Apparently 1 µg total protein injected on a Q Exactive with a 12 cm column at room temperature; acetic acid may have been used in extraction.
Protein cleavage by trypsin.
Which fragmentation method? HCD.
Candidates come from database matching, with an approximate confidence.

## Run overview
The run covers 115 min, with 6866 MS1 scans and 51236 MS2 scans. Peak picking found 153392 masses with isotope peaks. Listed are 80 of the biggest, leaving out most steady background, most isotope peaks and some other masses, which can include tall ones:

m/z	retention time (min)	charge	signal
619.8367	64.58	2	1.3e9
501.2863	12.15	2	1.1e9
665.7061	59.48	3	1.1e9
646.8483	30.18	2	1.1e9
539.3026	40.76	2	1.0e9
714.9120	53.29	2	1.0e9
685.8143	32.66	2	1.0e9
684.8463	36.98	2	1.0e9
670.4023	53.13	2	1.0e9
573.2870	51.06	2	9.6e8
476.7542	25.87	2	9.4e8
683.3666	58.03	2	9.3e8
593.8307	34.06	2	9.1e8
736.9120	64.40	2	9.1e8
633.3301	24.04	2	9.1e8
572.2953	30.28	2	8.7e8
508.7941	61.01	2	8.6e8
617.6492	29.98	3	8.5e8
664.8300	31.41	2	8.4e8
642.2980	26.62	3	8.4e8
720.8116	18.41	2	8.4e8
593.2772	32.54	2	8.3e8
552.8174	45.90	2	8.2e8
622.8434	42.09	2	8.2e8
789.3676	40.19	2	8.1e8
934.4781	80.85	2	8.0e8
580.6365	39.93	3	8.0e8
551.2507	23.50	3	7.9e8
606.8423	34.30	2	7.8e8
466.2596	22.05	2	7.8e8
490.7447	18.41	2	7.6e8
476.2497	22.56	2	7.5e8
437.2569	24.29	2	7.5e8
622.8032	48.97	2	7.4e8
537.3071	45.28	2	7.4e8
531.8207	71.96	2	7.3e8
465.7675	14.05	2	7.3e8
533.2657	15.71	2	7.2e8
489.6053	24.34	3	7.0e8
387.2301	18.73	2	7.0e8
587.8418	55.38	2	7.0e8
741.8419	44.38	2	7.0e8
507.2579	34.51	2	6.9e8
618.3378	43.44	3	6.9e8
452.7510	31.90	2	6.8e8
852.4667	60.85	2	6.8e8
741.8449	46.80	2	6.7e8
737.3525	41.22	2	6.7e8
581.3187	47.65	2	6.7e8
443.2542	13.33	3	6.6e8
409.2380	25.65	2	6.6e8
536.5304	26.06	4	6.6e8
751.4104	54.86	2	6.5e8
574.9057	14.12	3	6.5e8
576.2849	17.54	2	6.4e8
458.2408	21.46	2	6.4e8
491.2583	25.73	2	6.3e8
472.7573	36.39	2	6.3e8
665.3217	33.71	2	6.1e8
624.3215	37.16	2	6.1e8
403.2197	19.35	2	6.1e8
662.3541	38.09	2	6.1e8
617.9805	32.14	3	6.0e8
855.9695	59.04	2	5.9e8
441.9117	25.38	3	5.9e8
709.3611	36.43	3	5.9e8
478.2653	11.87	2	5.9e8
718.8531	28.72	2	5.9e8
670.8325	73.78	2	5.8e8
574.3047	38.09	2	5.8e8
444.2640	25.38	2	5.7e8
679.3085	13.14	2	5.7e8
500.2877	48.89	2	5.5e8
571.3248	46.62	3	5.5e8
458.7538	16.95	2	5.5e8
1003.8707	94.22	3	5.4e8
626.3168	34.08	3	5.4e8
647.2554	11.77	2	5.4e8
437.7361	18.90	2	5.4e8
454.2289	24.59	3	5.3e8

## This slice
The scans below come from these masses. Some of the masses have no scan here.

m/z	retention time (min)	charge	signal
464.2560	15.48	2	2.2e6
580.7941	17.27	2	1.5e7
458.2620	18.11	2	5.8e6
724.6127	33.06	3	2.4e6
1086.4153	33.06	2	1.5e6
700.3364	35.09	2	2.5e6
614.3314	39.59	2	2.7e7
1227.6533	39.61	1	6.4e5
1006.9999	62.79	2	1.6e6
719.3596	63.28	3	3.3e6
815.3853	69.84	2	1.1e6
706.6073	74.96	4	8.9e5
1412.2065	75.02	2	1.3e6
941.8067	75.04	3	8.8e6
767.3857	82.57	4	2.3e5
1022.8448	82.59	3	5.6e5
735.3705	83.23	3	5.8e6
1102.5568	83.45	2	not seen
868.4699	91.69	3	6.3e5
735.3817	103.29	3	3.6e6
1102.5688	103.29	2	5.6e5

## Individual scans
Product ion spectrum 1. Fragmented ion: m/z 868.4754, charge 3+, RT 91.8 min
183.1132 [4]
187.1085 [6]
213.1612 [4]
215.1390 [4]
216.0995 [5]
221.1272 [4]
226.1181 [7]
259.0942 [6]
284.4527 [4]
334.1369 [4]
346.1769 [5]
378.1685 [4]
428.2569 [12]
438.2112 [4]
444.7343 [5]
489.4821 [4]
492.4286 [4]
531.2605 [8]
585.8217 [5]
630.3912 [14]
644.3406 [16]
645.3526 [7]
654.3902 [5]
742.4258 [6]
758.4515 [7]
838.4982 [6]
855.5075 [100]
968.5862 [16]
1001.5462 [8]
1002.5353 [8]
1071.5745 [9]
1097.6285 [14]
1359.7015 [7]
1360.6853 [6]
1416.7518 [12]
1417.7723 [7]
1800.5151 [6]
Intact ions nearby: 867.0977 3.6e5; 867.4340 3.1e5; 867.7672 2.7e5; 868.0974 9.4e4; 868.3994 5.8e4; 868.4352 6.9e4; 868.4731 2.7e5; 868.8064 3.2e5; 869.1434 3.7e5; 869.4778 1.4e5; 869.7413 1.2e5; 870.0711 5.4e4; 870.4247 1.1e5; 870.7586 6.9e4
Assignments:
y6 630.3912
y7 +Q 758.4515
y8 +P 855.5075
y8++ 428.2569
y9 +I 968.5862
y10 +E 1097.6285
y13 +DGF 1416.7518
b3 +TPF 346.1769
b5 +GQ 531.2605
b6 +L 644.3406
b9 +PFL 1001.5462
b13 1359.7015
internal SV 187.1085
internal QS 216.0995
internal PQ 226.1181
Proposed peptide: TPFGQLPFLSVDGFEIPQSAAILR, probability 90%

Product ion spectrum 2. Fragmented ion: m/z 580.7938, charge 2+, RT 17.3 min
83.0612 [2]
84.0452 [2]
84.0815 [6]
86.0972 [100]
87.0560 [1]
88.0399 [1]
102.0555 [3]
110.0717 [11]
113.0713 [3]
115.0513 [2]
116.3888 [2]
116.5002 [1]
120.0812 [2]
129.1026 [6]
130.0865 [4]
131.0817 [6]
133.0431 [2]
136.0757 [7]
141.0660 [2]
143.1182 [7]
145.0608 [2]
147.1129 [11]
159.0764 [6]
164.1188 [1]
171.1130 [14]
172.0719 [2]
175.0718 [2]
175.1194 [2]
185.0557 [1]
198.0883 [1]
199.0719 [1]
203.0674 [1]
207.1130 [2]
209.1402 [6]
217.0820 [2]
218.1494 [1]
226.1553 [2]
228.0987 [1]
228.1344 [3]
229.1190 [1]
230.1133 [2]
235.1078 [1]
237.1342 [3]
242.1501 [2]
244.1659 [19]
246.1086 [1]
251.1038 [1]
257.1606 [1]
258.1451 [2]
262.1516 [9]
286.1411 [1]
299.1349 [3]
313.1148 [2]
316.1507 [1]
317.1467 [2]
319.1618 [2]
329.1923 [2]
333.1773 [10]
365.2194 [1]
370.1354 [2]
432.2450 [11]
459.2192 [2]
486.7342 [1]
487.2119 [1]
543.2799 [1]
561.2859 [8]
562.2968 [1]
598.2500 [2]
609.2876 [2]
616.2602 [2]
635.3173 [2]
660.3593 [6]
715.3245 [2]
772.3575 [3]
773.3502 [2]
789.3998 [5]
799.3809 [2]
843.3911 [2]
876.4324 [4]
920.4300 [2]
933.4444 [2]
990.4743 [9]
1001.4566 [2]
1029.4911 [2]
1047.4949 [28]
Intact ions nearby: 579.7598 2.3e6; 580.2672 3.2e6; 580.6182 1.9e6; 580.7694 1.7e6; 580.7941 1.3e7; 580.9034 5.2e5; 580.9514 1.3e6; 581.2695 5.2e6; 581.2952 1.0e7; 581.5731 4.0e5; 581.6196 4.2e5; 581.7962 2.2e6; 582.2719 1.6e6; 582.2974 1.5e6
Assignments:
y1 +K 147.1129
y3 +GE 333.1773
y4 +V 432.2450
y5 +E 561.2859
y6 +V 660.3593
y7 +E 789.3998
y8 +S 876.4324
y9 +G 933.4444
y10 +G 990.4743
y11 +G 1047.4949
b2 +IG 171.1130
b3 +G 228.1344
y1-H2O 129.1026
y1-NH3 130.0865
y2-H2O 258.1451
y3-NH3 316.1507
y5-H2O 543.2799
y10-H2O++ 486.7342
y11-H2O 1029.4911
a2 143.1182
internal GG-CO 87.0560
internal GG 115.0513
internal GS 145.0608
internal GGG 172.0719
internal SE-H2O 199.0719
internal SE 217.0820
internal EV 229.1190
internal EVG 286.1411
imm(E-H2O) 84.0452
imm(K-NH3) 84.0815
imm(L/I) 86.0972
imm(E) 102.0555
Proposed peptide: IGGGSEVEVGEK, probability 99%

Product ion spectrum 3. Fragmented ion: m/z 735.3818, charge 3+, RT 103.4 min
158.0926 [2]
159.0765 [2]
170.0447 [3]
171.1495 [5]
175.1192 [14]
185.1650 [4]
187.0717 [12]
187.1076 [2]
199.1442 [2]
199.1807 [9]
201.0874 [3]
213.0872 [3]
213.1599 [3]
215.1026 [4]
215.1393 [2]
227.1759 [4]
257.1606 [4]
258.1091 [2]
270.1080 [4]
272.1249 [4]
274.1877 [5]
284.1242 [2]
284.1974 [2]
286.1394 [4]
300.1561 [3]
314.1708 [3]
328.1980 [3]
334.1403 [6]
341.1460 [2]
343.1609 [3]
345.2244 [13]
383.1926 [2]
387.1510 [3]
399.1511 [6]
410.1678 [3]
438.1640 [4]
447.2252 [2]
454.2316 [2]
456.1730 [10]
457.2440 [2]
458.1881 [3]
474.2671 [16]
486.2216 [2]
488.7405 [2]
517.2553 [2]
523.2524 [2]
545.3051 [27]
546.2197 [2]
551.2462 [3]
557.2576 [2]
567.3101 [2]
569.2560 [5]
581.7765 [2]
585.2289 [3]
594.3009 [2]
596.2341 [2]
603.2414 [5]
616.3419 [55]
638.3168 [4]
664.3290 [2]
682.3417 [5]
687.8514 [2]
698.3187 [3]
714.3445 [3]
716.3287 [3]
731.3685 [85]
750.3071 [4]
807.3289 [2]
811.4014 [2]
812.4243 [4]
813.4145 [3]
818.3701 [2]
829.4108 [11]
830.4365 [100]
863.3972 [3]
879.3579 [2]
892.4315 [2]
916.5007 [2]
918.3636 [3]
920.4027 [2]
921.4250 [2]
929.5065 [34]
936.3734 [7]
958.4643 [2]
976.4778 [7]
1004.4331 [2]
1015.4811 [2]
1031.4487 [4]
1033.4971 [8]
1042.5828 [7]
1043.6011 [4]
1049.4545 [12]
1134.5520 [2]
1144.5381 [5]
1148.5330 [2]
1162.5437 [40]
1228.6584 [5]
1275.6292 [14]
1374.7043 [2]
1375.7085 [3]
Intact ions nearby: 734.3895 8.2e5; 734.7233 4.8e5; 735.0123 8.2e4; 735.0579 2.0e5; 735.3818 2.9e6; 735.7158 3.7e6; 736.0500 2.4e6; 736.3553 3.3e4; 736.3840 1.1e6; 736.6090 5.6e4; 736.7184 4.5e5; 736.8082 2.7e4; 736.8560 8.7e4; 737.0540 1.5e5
Assignments:
y1 +R 175.1192
y2 +V 274.1877
y3 +A 345.2244
y4 +E 474.2671
y5 +A 545.3051
y6 +A 616.3419
y7 +D 731.3685
y8 +V 830.4365
y9 +V 929.5065
y10 +L 1042.5828
y12 +GE 1228.6584
b2 +II 227.1759
b3 +G 284.1974
b6 +PDA 567.3101
b7 +D 682.3417
b8 +F 829.4108
b9 +F 976.4778
b10 +G 1033.4971
b11 +E 1162.5437
b12 +L 1275.6292
b13 +V 1374.7043
y1-NH3 158.0926
y2-NH3 257.1606
y3-NH3 328.1980
y4-NH3 457.2440
y7-NH3 714.3445
y8-H2O 812.4243
y8-NH3 813.4145
b7-H2O 664.3290
b8-H2O 811.4014
b9-H2O 958.4643
b10-H2O 1015.4811
b11-H2O 1144.5381
a2 199.1807
a11 1134.5520
internal DA-CO 159.0765
internal VV-CO 171.1495
internal LV-CO 185.1650
internal DA 187.0717
internal VD-CO 187.1076
internal VV 199.1442
internal AE 201.0874
internal PD 213.0872
internal LV 213.1599
internal VD 215.1026
internal DAA 258.1091
internal GPD 270.1080
internal AAE 272.1249
internal PDA 284.1242
internal VDA 286.1394
internal GEL 300.1561
internal VVD 314.1708
internal ADF 334.1403
internal GPDA 341.1460
internal AAEA 343.1609
internal IGPD 383.1926
internal DAAE 387.1510
internal PDAD 399.1511
internal FGEL 447.2252
internal PDADF 546.2197
b13 isotope 1375.7085
Proposed peptide: IIGPDADFFGELVVDAAEAVR, probability 99%

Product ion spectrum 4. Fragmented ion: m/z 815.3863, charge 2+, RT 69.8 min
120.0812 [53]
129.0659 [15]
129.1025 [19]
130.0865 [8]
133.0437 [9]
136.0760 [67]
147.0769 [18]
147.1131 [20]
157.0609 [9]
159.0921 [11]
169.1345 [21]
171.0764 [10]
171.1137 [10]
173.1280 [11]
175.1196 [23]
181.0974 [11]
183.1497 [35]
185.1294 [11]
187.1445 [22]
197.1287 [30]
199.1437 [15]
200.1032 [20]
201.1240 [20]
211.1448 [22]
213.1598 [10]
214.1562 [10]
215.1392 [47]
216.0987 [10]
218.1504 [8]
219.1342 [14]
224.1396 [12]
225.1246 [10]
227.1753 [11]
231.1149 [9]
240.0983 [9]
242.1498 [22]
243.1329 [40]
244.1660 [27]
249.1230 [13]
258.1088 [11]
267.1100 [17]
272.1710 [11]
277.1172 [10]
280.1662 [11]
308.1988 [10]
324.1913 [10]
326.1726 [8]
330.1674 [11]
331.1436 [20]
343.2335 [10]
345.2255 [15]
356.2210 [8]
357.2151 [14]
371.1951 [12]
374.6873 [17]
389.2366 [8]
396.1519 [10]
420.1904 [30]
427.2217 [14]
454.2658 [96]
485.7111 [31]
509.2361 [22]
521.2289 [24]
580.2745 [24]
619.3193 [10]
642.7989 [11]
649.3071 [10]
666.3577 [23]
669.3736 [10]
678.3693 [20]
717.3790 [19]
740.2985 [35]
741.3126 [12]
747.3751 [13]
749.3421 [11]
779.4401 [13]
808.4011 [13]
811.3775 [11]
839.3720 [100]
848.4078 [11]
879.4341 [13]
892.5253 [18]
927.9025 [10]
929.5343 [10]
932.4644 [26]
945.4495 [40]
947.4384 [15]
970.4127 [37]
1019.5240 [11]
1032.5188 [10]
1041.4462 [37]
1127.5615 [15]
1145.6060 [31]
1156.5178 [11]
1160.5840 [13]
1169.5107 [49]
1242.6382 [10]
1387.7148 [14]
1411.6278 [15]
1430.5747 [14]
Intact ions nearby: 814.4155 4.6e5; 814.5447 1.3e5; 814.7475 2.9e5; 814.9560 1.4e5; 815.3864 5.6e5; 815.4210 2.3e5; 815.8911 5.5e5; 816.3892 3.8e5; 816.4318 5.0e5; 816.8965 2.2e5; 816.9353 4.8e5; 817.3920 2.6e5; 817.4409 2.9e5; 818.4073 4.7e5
Assignments:
y2 +LS 219.1342
b2 +HE 267.1100
b3 +E 396.1519
b4 +I 509.2361
b5 +A 580.2745
b6 +C[+57.0215] 740.2985
b7 +V 839.3720
b7++ 420.1904
b8 +M 970.4127
b8++ 485.7111
b9 +A 1041.4462
b9++ 521.2289
b10 +Q 1169.5107
b12 +LE 1411.6278
y2-H2O 201.1240
y3-H2O 330.1674
a7 811.3775
internal AC[+57.0215]V 331.1436
internal LEL 356.2210
internal QLE 371.1951
imm(C(cam)) 133.0437
Proposed peptide: HEEIAC[+57.0215]VMAQLELS, probability 99%
Probable co-eluting peptide: SLHTNLLLMLDGSTPVC[+57.0215]EDIGR/3 at m/z 814.41, with y1 175.1196, y3 345.2255, b6 666.3577, b7 779.4401, b8 892.5253, y8 945.4495

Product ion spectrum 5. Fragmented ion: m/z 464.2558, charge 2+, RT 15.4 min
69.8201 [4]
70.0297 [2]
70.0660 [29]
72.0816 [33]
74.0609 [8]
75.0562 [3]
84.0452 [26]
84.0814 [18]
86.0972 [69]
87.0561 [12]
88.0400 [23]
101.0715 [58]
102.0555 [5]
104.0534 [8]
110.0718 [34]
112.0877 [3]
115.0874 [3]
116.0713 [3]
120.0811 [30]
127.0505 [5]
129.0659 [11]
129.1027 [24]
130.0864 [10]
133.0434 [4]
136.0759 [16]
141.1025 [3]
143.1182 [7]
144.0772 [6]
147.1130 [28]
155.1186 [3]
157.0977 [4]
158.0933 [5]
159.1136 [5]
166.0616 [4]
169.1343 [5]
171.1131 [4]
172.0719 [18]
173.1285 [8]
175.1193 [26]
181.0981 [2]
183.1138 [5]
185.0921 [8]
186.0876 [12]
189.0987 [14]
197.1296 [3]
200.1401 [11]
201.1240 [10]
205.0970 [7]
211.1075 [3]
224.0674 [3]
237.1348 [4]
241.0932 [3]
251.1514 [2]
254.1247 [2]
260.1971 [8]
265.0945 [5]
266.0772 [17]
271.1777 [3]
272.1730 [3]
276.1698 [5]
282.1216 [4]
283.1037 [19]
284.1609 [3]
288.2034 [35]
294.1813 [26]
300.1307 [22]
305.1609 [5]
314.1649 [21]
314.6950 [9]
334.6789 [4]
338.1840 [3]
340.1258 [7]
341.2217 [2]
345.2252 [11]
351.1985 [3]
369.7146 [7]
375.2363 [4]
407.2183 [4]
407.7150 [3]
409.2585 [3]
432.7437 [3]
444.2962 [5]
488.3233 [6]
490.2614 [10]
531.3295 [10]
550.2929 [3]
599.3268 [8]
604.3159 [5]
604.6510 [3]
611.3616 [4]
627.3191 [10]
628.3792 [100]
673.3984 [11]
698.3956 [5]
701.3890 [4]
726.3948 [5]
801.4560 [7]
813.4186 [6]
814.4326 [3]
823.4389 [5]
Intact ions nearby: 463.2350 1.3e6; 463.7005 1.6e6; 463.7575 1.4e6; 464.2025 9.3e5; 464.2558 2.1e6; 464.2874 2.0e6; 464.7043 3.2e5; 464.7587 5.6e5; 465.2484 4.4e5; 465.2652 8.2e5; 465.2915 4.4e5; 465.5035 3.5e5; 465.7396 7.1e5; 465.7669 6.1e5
Assignments:
y1 +R 175.1193
y2 +L 288.2034
y3 +G 345.2252
y4 +V 444.2962
y5 +S 531.3295
y6 +P 628.3792
y6++ 314.6950
b2 +NG 172.0719
b3 +Q 300.1307
y1-NH3 158.0933
y2-NH3 271.1777
y7-H2O++ 369.7146
b3-H2O 282.1216
b3-NH3 283.1037
a1 87.0561
a2 144.0772
internal PSV 284.1609
imm(P) 70.0660
imm(V) 72.0816
imm(Q-NH3) 84.0452
imm(L/I) 86.0972
imm(Q) 101.0715
imm(R-NH3) 112.0877
Proposed peptide: NGQPSVGLR, probability 99%

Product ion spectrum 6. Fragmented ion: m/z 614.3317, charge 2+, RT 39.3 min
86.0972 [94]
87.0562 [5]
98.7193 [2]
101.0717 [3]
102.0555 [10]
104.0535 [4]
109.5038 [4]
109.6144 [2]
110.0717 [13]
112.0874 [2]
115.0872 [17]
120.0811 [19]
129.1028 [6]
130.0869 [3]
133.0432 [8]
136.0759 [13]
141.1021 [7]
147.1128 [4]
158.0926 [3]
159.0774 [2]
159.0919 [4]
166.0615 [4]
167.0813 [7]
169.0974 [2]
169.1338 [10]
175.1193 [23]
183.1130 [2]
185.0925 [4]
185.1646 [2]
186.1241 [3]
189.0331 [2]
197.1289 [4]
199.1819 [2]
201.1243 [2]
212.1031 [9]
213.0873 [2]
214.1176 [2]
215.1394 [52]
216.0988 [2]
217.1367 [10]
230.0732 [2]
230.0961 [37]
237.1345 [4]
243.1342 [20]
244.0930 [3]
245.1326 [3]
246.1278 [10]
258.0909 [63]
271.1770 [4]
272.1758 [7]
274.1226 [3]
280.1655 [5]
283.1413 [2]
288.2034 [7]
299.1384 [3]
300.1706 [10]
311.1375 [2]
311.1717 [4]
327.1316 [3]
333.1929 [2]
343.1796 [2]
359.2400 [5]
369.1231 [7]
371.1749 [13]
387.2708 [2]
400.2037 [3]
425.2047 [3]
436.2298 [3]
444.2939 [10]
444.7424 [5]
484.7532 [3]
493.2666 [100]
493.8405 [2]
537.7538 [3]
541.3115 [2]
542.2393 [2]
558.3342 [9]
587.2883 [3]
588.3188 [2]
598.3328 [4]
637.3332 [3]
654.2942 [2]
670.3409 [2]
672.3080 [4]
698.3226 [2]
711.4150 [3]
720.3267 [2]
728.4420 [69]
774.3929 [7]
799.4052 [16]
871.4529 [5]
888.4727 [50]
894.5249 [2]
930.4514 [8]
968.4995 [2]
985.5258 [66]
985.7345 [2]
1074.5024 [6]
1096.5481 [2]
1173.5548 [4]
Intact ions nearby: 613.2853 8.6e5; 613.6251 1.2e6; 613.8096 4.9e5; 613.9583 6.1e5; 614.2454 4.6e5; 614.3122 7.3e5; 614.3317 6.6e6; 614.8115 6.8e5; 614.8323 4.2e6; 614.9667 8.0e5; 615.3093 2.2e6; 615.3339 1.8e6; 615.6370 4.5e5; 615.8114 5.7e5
Assignments:
y1 +R 175.1193
y2 +L 288.2034
y3 +V 387.2708
y4 +G 444.2939
y5 +N 558.3342
y7 +LG 728.4420
y8 +C[+57.0215] 888.4727
y8++ 444.7424
y9 +P 985.5258
y9++ 493.2666
b2 +LE 243.1342
y1-NH3 158.0926
y2-NH3 271.1770
y5-NH3 541.3115
y6-NH3 598.3328
y7-NH3 711.4150
y8-NH3 871.4529
y8-NH3++ 436.2298
y9-NH3 968.4995
y9-NH3++ 484.7532
y10-H2O 1096.5481
a2 215.1394
internal PC[+57.0215]-CO 230.0961
internal C[+57.0215]L-CO 246.1278
internal PC[+57.0215] 258.0909
internal C[+57.0215]L 274.1226
internal PC[+57.0215]L 371.1749
internal PC[+57.0215]LGN 542.2393
imm(L/I) 86.0972
imm(N) 87.0562
imm(E) 102.0555
imm(R-NH3) 112.0874
imm(C(cam)) 133.0432
Proposed peptide: LEPC[+57.0215]LGNGVLR, probability 99%

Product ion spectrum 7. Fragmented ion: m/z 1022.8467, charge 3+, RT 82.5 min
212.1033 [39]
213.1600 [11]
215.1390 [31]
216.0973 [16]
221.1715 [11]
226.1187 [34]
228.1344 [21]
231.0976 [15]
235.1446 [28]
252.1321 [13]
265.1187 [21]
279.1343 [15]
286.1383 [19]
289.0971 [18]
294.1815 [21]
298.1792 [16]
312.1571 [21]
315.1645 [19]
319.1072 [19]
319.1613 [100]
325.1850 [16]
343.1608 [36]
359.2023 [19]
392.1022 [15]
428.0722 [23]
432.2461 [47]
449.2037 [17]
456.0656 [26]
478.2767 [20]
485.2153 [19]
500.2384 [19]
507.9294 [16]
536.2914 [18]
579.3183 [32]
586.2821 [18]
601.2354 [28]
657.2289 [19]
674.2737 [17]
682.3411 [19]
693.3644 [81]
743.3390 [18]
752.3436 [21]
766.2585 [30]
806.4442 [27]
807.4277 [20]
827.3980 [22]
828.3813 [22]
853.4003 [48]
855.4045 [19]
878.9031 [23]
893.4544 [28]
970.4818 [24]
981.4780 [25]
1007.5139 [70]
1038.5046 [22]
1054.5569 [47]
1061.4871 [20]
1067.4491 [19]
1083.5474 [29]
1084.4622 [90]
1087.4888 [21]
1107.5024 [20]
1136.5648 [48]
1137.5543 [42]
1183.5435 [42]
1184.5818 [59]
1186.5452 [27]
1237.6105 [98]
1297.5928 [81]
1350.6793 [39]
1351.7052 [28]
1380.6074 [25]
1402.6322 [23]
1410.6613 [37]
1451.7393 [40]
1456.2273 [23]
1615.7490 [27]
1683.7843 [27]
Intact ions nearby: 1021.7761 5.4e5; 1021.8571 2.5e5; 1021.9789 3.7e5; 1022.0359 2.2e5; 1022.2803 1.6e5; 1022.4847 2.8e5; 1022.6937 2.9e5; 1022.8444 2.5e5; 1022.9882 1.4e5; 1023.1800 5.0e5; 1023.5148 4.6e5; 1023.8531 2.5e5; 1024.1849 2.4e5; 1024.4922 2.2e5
Assignments:
y3 +GDK 319.1613
y4 +I 432.2461
y5 +F 579.3183
y6 +N 693.3644
y7 +I 806.4442
y9 +NS 1007.5139
y10 +E 1136.5648
y11 +T 1237.6105
y12 +L 1350.6793
y13 +T 1451.7393
b9 970.4818
b10 +L 1083.5474
b11 +T 1184.5818
b15 1615.7490
y21-NH3++ 1137.5543
internal DIG 286.1383
internal NSI 315.1645
internal TC[+57.0215]G 319.1072
Proposed peptide: GVYVEDIGHLTC[+57.0215]GTLTLTENSINFIGDK, probability 90%

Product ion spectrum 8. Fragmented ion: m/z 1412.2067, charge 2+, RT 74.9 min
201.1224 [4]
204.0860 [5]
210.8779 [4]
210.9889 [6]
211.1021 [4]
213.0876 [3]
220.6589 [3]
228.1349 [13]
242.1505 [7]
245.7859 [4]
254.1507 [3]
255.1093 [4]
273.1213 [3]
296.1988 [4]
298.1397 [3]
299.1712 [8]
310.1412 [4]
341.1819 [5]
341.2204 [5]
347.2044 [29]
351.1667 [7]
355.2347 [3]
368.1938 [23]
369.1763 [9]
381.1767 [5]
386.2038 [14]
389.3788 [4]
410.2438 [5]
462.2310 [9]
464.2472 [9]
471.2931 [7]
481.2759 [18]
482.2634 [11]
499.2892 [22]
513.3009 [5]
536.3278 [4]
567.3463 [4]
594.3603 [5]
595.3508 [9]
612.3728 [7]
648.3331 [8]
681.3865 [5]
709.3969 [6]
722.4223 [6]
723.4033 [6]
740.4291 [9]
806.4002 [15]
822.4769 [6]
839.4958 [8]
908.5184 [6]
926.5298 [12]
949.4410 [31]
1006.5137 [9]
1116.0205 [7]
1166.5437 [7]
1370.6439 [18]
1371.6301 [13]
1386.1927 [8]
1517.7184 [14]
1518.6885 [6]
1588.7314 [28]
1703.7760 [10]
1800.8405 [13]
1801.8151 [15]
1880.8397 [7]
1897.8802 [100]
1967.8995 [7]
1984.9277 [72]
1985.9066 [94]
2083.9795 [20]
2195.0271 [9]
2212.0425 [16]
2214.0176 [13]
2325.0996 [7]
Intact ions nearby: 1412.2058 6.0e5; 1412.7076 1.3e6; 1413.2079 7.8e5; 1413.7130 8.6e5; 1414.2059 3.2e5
Assignments:
y3 +TAR 347.2044
y4 +D 462.2310
y6 +SV 648.3331
y8 +GT 806.4002
y10 +SL 1006.5137
y11 +C[+57.0215] 1166.5437
y13 +GF 1370.6439
y14 +F 1517.7184
y15 +A 1588.7314
y16 +D 1703.7760
y17 +P 1800.8405
y18 +P 1897.8802
y18++ 949.4410
y19 +S 1984.9277
y20 +V 2083.9795
y21 +Q 2212.0425
y22 +I 2325.0996
b2 +LN 228.1349
b3 +A 299.1712
b4 +S 386.2038
b5 +L 499.2892
b6 +I 612.3728
b7 +Q 740.4291
b8 +V 839.4958
b9 +S 926.5298
y18-NH3 1880.8397
y19-NH3 1967.8995
y21-NH3 2195.0271
b4-H2O 368.1938
b4-NH3 369.1763
b5-H2O 481.2759
b5-NH3 482.2634
b6-H2O 594.3603
b6-NH3 595.3508
b7-H2O 722.4223
b7-NH3 723.4033
b8-NH3 822.4769
b9-H2O 908.5184
a5 471.2931
internal SL 201.1224
internal PD 213.0876
internal IQ 242.1505
internal NAS-H2O 255.1093
internal NAS 273.1213
internal PPD 310.1412
internal IQV 341.2204
internal LIQ 355.2347
internal PPDA 381.1767
Proposed peptide: LNASLIQVSPPDAFGFC[+57.0215]SLGTSVDTAR, probability 99%

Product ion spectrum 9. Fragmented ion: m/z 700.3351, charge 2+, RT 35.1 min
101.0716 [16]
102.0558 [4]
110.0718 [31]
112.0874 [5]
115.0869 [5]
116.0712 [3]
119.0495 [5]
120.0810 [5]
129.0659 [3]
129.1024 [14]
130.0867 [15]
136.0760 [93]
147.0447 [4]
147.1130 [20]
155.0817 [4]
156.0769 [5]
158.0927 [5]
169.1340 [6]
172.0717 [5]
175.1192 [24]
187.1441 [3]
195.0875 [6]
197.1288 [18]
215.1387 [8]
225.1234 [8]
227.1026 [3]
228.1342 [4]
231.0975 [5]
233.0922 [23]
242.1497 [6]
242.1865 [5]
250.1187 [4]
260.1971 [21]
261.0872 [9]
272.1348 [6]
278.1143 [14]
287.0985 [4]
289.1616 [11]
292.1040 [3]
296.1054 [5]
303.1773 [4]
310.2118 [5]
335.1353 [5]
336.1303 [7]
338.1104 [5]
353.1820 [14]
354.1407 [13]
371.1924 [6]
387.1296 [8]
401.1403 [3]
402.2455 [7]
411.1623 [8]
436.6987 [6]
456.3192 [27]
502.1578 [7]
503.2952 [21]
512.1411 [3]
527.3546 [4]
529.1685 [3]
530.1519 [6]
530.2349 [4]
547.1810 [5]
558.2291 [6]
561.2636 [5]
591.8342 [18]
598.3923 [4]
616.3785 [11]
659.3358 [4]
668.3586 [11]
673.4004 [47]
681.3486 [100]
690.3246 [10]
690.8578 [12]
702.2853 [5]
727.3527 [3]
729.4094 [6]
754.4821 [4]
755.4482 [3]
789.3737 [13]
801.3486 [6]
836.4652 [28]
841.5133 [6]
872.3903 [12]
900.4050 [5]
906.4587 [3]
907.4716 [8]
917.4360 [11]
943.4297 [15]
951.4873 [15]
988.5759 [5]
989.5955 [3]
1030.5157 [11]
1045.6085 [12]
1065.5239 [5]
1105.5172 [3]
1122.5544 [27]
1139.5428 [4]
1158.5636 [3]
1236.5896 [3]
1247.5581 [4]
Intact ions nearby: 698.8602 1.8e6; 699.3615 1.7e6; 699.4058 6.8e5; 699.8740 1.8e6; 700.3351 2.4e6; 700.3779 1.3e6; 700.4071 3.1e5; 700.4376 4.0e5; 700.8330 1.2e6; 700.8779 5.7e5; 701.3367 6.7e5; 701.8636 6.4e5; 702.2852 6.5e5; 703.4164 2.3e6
Assignments:
y1 +R 175.1192
y2 +N 289.1616
y3 +I 402.2455
y4 +T 503.2952
y5 +L 616.3785
y6 +G 673.4004
y7 +Y 836.4652
y8 +D 951.4873
y9 +N 1065.5239
y10 +G 1122.5544
y11 +N 1236.5896
b2 +YN 278.1143
b3 +G 335.1353
y1-NH3 158.0927
y2-NH3 272.1348
y10-NH3 1105.5172
b2-NH3 261.0872
b5-NH3 547.1810
a2 250.1187
internal GND 287.0985
internal NGND 401.1403
imm(R-NH3) 112.0874
imm(Y) 136.0760
Proposed peptide: YNGNDYGLTINR, probability 99%
Probable co-eluting peptide: TDHGFSGVAAPVLK/2 at m/z 699.88, with y1 147.1130, y2 260.1971, b3 354.1407, b4 411.1623, y4 456.3192, y5 527.3546, b5 558.2291, y6 598.3923, b7 702.2853, y8 754.4821, b8 801.3486, y9 841.5133, b9 872.3903, b10 943.4297, y11 1045.6085, b12 1139.5428

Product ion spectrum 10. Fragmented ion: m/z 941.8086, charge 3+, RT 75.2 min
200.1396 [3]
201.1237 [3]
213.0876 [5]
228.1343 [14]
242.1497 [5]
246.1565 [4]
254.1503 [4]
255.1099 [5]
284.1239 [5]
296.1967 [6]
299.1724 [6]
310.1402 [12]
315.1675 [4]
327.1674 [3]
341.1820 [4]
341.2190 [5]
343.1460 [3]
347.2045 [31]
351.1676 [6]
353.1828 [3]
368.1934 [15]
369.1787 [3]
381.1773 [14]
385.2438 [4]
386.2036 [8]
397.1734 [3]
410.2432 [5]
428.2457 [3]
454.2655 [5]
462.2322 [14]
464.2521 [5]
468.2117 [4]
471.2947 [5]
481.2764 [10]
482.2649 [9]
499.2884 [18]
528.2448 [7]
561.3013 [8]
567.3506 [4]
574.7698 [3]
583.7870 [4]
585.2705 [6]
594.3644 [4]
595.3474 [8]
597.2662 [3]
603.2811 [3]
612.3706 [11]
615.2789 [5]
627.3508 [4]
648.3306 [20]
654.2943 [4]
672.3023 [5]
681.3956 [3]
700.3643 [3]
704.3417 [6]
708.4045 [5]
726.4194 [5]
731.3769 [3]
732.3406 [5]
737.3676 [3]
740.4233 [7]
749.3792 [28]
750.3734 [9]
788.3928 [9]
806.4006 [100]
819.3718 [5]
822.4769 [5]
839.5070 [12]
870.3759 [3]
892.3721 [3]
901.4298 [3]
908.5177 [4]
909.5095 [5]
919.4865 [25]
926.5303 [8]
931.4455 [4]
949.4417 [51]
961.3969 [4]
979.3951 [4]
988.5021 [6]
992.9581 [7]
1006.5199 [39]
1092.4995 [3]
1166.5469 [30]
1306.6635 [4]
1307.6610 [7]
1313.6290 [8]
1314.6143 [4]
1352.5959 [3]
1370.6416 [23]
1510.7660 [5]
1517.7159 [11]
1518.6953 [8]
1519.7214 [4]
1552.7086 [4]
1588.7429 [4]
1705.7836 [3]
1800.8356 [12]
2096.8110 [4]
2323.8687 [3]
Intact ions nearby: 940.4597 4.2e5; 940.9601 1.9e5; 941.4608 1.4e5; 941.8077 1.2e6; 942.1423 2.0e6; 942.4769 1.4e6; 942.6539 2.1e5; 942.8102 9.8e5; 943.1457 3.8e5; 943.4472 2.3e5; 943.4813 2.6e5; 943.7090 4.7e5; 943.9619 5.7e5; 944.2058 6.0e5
Same neutral mass as scan 8, at another charge and at about the same time. Shared peaks include that scan's y8, y10, y11, y13, y14, y15, y17 and y18++.
Assignments:
y2 +AR 246.1565
y3 +T 347.2045
y4 +D 462.2322
y5 +V 561.3013
y6 +S 648.3306
y7 +T 749.3792
y8 +G 806.4006
y9 +L 919.4865
y10 +S 1006.5199
y11 +C[+57.0215] 1166.5469
y12 +F 1313.6290
y13 +G 1370.6416
y14 +F 1517.7159
y15 +A 1588.7429
y17 +PD 1800.8356
y18++ +P 949.4417
y19++ +S 992.9581
b2 +LN 228.1343
b3 +A 299.1724
b4 +S 386.2036
b5 +L 499.2884
b6 +I 612.3706
b7 +Q 740.4233
b8 +V 839.5070
b9 +S 926.5303
y7-H2O 731.3769
y8-H2O 788.3928
y10-H2O 988.5021
y11-H2O++ 574.7698
b4-H2O 368.1934
b4-NH3 369.1787
b5-H2O 481.2764
b5-NH3 482.2649
b6-H2O 594.3644
b6-NH3 595.3474
b8-NH3 822.4769
b9-H2O 908.5177
b9-NH3 909.5095
a2 200.1396
a5 471.2947
internal SL 201.1237
internal PD 213.0876
internal IQ 242.1497
internal PDA 284.1239
internal PPD 310.1402
internal QVS 315.1675
internal IQV 341.2190
internal PPDA 381.1773
internal ASLI 385.2438
internal SPPD 397.1734
internal PPDAF 528.2448
internal PPDAFG 585.2705
Proposed peptide: LNASLIQVSPPDAFGFC[+57.0215]SLGTSVDTAR, probability 99%

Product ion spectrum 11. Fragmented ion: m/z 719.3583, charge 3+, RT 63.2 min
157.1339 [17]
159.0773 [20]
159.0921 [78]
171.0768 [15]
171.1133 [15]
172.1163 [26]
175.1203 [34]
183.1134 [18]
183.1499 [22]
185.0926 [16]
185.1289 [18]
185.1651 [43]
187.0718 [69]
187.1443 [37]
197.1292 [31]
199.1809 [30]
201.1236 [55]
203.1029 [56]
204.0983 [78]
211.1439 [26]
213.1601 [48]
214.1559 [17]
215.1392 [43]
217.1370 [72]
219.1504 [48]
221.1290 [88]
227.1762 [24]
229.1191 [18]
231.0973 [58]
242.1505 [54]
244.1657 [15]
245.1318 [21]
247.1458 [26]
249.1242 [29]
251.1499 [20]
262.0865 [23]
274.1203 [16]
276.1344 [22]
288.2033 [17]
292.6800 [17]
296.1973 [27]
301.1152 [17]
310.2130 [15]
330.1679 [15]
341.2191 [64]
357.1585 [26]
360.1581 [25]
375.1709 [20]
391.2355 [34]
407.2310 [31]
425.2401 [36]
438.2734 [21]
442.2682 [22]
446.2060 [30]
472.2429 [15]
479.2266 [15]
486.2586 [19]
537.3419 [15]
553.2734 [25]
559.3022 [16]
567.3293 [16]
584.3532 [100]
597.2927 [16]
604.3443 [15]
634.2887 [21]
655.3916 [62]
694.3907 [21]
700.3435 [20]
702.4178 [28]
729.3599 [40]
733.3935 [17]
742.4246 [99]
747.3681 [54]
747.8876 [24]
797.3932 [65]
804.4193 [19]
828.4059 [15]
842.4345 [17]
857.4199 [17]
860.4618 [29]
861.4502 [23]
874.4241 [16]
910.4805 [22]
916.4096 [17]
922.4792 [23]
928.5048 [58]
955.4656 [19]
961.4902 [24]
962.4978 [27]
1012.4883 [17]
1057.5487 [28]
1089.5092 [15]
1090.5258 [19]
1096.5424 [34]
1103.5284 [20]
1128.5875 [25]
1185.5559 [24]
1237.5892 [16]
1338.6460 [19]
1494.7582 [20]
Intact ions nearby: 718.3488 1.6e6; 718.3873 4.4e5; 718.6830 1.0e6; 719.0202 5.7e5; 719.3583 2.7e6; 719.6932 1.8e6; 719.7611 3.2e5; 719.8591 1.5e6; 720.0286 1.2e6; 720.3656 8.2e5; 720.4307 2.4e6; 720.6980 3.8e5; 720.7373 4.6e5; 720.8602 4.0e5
Assignments:
y7 828.4059
y10 +DEI 1185.5559
y13 +PLV 1494.7582
y13++ 747.8876
b2 +TE 231.0973
b3 +V 330.1679
a2 203.1029
Proposed peptide: TEVGSSTPLVDEIMQHADVK, probability 90%

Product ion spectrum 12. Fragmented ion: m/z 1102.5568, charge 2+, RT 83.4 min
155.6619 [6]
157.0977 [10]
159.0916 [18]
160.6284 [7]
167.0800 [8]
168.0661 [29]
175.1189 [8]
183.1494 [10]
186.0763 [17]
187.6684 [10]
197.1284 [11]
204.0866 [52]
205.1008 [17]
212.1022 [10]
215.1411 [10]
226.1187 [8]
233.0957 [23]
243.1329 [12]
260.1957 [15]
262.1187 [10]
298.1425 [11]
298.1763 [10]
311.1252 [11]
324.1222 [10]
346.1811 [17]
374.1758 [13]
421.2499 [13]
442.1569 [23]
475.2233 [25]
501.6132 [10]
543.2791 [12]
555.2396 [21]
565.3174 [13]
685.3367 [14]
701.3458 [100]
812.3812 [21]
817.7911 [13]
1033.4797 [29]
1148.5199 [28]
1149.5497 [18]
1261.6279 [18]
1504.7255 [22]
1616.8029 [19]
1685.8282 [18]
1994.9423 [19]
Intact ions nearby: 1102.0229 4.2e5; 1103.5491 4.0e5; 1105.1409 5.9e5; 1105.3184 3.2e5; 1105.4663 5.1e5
Assignments:
y2 +IK 260.1957
y6 701.3458
y9 +GFQ 1033.4797
y10 +D 1148.5199
y11 +L 1261.6279
y14 +LNQ 1616.8029
b2 +TM 233.0957
b3 +L 346.1811
b4 +E 475.2233
y7-NH3 812.3812
a2 205.1008
internal MLE 374.1758
internal PNDD 442.1569
internal PNDDI 555.2396
Proposed peptide: TMLELLNQLDGFQPNDDIK, probability 99%

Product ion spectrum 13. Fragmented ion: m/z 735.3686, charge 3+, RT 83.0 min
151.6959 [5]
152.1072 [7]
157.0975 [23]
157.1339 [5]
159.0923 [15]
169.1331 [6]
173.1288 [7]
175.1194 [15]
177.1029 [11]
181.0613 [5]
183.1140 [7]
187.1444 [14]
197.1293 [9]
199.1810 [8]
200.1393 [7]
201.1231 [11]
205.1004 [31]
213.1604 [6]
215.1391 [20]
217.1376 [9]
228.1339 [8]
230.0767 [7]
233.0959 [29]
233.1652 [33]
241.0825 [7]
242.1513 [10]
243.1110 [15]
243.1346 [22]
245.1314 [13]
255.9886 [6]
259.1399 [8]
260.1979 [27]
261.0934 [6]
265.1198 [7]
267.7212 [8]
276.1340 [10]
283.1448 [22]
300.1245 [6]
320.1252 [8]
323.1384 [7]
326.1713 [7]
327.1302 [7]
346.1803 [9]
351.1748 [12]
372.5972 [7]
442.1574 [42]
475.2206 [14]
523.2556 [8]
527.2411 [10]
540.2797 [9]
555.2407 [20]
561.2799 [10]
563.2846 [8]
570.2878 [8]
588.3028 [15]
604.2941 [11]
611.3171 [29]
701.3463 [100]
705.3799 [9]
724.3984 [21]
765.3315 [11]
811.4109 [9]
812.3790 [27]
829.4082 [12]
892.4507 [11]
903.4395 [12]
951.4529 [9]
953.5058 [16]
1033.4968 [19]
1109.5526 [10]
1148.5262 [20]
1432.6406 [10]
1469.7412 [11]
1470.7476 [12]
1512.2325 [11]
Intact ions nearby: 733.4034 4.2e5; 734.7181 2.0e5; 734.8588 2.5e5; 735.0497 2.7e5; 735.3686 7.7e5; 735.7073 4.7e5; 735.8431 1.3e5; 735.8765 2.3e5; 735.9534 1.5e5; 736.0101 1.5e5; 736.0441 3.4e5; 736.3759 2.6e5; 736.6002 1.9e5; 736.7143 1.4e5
Same neutral mass as scan 12, at another charge and at about the same time. Recurring here: scan 12's b2, b3, b4, y2, y6, y9 and y10.
Assignments:
y2 +IK 260.1979
y5 +NDD 604.2941
y6 +P 701.3463
y6++ 351.1748
y7 +Q 829.4082
y9 +GF 1033.4968
y10 +D 1148.5262
b2 +TM 233.0959
b3 +L 346.1803
b4 +E 475.2206
b5 +L 588.3028
y7-NH3 812.3790
a2 205.1004
internal DGF 320.1252
internal PND 327.1302
internal PNDD 442.1574
internal PNDDI 555.2407
Proposed peptide: TMLELLNQLDGFQPNDDIK, probability 99%

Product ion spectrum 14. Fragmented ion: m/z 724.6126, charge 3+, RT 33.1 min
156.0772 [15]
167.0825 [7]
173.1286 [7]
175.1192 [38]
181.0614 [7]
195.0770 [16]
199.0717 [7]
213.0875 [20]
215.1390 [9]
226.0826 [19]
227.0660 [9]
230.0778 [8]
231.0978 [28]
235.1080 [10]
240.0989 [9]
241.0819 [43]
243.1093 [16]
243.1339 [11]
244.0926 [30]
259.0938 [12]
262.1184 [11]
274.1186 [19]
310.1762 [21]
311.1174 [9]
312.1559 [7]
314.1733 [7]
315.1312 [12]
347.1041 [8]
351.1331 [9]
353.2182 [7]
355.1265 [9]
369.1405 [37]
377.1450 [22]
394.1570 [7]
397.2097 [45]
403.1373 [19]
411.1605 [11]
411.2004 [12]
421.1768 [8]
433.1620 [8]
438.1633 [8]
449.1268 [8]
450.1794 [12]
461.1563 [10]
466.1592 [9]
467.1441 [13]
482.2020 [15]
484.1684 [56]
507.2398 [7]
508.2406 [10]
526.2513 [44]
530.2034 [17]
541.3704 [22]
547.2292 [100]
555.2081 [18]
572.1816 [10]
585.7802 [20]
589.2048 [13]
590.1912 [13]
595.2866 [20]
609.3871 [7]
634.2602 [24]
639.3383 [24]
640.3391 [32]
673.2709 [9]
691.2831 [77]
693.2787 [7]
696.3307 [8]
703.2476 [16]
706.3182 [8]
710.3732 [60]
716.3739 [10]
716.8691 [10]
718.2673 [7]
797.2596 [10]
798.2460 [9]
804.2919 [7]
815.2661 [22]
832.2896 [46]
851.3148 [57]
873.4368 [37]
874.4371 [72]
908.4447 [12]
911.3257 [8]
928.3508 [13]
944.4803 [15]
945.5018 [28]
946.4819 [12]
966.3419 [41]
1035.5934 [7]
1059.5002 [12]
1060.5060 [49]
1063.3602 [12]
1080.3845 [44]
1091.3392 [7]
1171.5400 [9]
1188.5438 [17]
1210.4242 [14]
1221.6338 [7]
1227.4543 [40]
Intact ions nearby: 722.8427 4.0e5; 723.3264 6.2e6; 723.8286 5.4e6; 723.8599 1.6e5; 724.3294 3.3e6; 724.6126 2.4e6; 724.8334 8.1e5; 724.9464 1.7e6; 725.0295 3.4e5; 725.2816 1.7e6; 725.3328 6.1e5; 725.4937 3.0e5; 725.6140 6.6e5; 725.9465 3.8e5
Assignments:
y1 +R 175.1192
y3 +C[+57.0215]D 450.1794
y4 +P 547.2292
y4++ 274.1186
y5 +S 634.2602
y6 +G 691.2831
y7 +C[+57.0215] 851.3148
y8 +D 966.3419
y9 +N 1080.3845
y10 +F 1227.4543
b2 +NQ 243.1093
b3 +C[+57.0215] 403.1373
b5 +GE 589.2048
b6 +N 703.2476
b7 +E 832.2896
y4-NH3 530.2034
y6-H2O 673.2709
y9-NH3 1063.3602
y10-NH3 1210.4242
b2-NH3 226.0826
b5-NH3 572.1816
b7-NH3 815.2661
b8-NH3 928.3508
a7 804.2919
internal C[+57.0215]GE 347.1041
internal FND 377.1450
Proposed peptide: NQC[+57.0215]GENEIFNDC[+57.0215]GSPC[+57.0215]DR, probability 99%
Probable co-eluting peptide: EEQDAYAIESYK/2 at m/z 723.33, with b2 259.0938, y2 310.1762, y3 397.2097, y4 526.2513, y5 639.3383, y6 710.3732, y7 873.4368, y9 1059.5002

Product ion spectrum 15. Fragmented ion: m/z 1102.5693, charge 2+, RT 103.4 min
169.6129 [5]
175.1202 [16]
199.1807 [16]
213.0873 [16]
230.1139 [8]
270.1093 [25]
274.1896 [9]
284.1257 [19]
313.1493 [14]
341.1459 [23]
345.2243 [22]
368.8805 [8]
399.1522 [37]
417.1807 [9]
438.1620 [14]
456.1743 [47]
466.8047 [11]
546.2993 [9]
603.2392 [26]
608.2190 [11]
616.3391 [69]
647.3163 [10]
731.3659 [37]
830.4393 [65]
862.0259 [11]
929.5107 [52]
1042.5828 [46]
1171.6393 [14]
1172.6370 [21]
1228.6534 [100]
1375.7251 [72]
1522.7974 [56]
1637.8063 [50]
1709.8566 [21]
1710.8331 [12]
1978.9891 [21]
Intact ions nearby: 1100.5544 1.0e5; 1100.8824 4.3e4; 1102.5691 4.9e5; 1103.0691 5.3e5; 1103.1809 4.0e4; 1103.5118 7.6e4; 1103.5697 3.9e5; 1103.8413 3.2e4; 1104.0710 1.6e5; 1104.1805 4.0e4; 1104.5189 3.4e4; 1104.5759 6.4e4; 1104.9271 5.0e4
The same neutral mass as scan 3, at another charge and at about the same time. Recurring here: scan 3's y2, y3, y6, y7, y8, y9, y10 and y12.
Assignments:
y1 +R 175.1202
y2 +V 274.1896
y3 +A 345.2243
y6 +AAE 616.3391
y7 +D 731.3659
y8 +V 830.4393
y9 +V 929.5107
y10 +L 1042.5828
y11 +E 1171.6393
y12 +G 1228.6534
y13 +F 1375.7251
y14 +F 1522.7974
y15 +D 1637.8063
a2 199.1807
internal PD 213.0873
internal GPD 270.1093
internal PDA 284.1257
internal GPDA 341.1459
internal PDAD 399.1522
Proposed peptide: IIGPDADFFGELVVDAAEAVR, probability 99%

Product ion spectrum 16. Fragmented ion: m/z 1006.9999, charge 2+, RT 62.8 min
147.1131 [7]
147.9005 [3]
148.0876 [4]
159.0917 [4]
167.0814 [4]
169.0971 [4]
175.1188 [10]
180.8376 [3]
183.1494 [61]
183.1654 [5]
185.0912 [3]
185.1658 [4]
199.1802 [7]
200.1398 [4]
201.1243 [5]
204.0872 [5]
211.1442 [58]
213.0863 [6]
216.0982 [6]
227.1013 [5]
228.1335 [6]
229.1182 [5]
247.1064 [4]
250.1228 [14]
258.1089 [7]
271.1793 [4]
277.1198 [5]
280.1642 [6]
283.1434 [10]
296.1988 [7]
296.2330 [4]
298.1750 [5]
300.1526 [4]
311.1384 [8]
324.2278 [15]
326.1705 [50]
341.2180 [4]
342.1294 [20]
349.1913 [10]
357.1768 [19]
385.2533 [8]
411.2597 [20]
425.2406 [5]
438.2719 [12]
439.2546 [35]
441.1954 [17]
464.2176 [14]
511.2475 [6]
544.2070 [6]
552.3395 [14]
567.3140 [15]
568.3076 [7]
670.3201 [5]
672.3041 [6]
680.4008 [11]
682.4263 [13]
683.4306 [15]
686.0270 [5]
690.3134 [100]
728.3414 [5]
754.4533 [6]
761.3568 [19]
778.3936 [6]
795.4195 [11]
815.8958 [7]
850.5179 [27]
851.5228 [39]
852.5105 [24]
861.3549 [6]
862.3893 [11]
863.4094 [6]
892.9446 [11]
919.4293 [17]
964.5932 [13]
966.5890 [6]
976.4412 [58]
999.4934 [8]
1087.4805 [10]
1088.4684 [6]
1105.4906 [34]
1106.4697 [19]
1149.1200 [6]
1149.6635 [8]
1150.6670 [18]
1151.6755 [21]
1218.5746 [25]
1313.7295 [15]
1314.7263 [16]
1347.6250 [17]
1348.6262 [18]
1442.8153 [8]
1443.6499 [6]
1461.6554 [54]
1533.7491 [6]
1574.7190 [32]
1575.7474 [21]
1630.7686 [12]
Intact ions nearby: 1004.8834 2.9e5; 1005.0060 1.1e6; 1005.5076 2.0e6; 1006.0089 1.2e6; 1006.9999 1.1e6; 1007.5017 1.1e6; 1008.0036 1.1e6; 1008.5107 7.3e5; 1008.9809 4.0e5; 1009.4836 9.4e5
Assignments:
y1 +K 147.1131
y2 +C 250.1228
y3 +V 349.1913
y4 +D 464.2176
y6 +PE 690.3134
y7 +A 761.3568
y8 +T 862.3893
y9 +G 919.4293
y10 +G 976.4412
y11 +E 1105.4906
y12 +L 1218.5746
y13 +E 1347.6250
y14 +N 1461.6554
y15 +I 1574.7190
y17++ +PI 892.9446
b2 +LD 229.1182
b3 +P 326.1705
b4 +I 439.2546
b5 +I 552.3395
b7 +NE 795.4195
y6-H2O 672.3041
y11-H2O 1087.4805
y11-NH3 1088.4684
y14-H2O 1443.6499
b7-NH3 778.3936
a2 201.1243
a3 298.1750
a4 411.2597
internal AP 169.0971
internal PI-CO 183.1494
internal DP-CO 185.0912
internal IN-CO 200.1398
internal PI 211.1442
internal DP 213.0863
internal GGT 216.0982
internal PE 227.1013
internal IN 228.1335
internal PII 324.2278
internal IIN 341.2180
internal PED 342.1294
internal INE 357.1768
internal PIIN 438.2719
internal PEDV 441.1954
internal PEDVC 544.2070
internal PIINE 567.3140
internal PIINEL 680.4008
y13 isotope 1348.6262
Proposed peptide: LDPIINELEGGTAPEDVCK, probability 99%

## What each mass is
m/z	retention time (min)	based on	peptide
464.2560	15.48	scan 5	NGQPSVGLR
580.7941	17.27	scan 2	IGGGSEVEVGEK
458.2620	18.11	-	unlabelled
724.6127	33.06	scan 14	NQC[+57.0215]GENEIFNDC[+57.0215]GSPC[+57.0215]DR
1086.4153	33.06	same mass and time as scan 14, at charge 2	NQC[+57.0215]GENEIFNDC[+57.0215]GSPC[+57.0215]DR
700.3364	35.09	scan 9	YNGNDYGLTINR
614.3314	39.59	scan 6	LEPC[+57.0215]LGNGVLR
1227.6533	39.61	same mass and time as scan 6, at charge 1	LEPC[+57.0215]LGNGVLR
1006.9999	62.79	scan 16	LDPIINELEGGTAPEDVCK
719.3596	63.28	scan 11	TEVGSSTPLVDEIMQHADVK
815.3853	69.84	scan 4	HEEIAC[+57.0215]VMAQLELS
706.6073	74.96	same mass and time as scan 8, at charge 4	LNASLIQVSPPDAFGFC[+57.0215]SLGTSVDTAR
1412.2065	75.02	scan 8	LNASLIQVSPPDAFGFC[+57.0215]SLGTSVDTAR
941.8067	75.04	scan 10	LNASLIQVSPPDAFGFC[+57.0215]SLGTSVDTAR
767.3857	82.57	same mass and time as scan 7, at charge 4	GVYVEDIGHLTC[+57.0215]GTLTLTENSINFIGDK
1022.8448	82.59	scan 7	GVYVEDIGHLTC[+57.0215]GTLTLTENSINFIGDK
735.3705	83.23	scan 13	TMLELLNQLDGFQPNDDIK
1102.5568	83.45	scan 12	TMLELLNQLDGFQPNDDIK
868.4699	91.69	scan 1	TPFGQLPFLSVDGFEIPQSAAILR
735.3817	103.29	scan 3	IIGPDADFFGELVVDAAEAVR
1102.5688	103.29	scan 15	IIGPDADFFGELVVDAAEAVR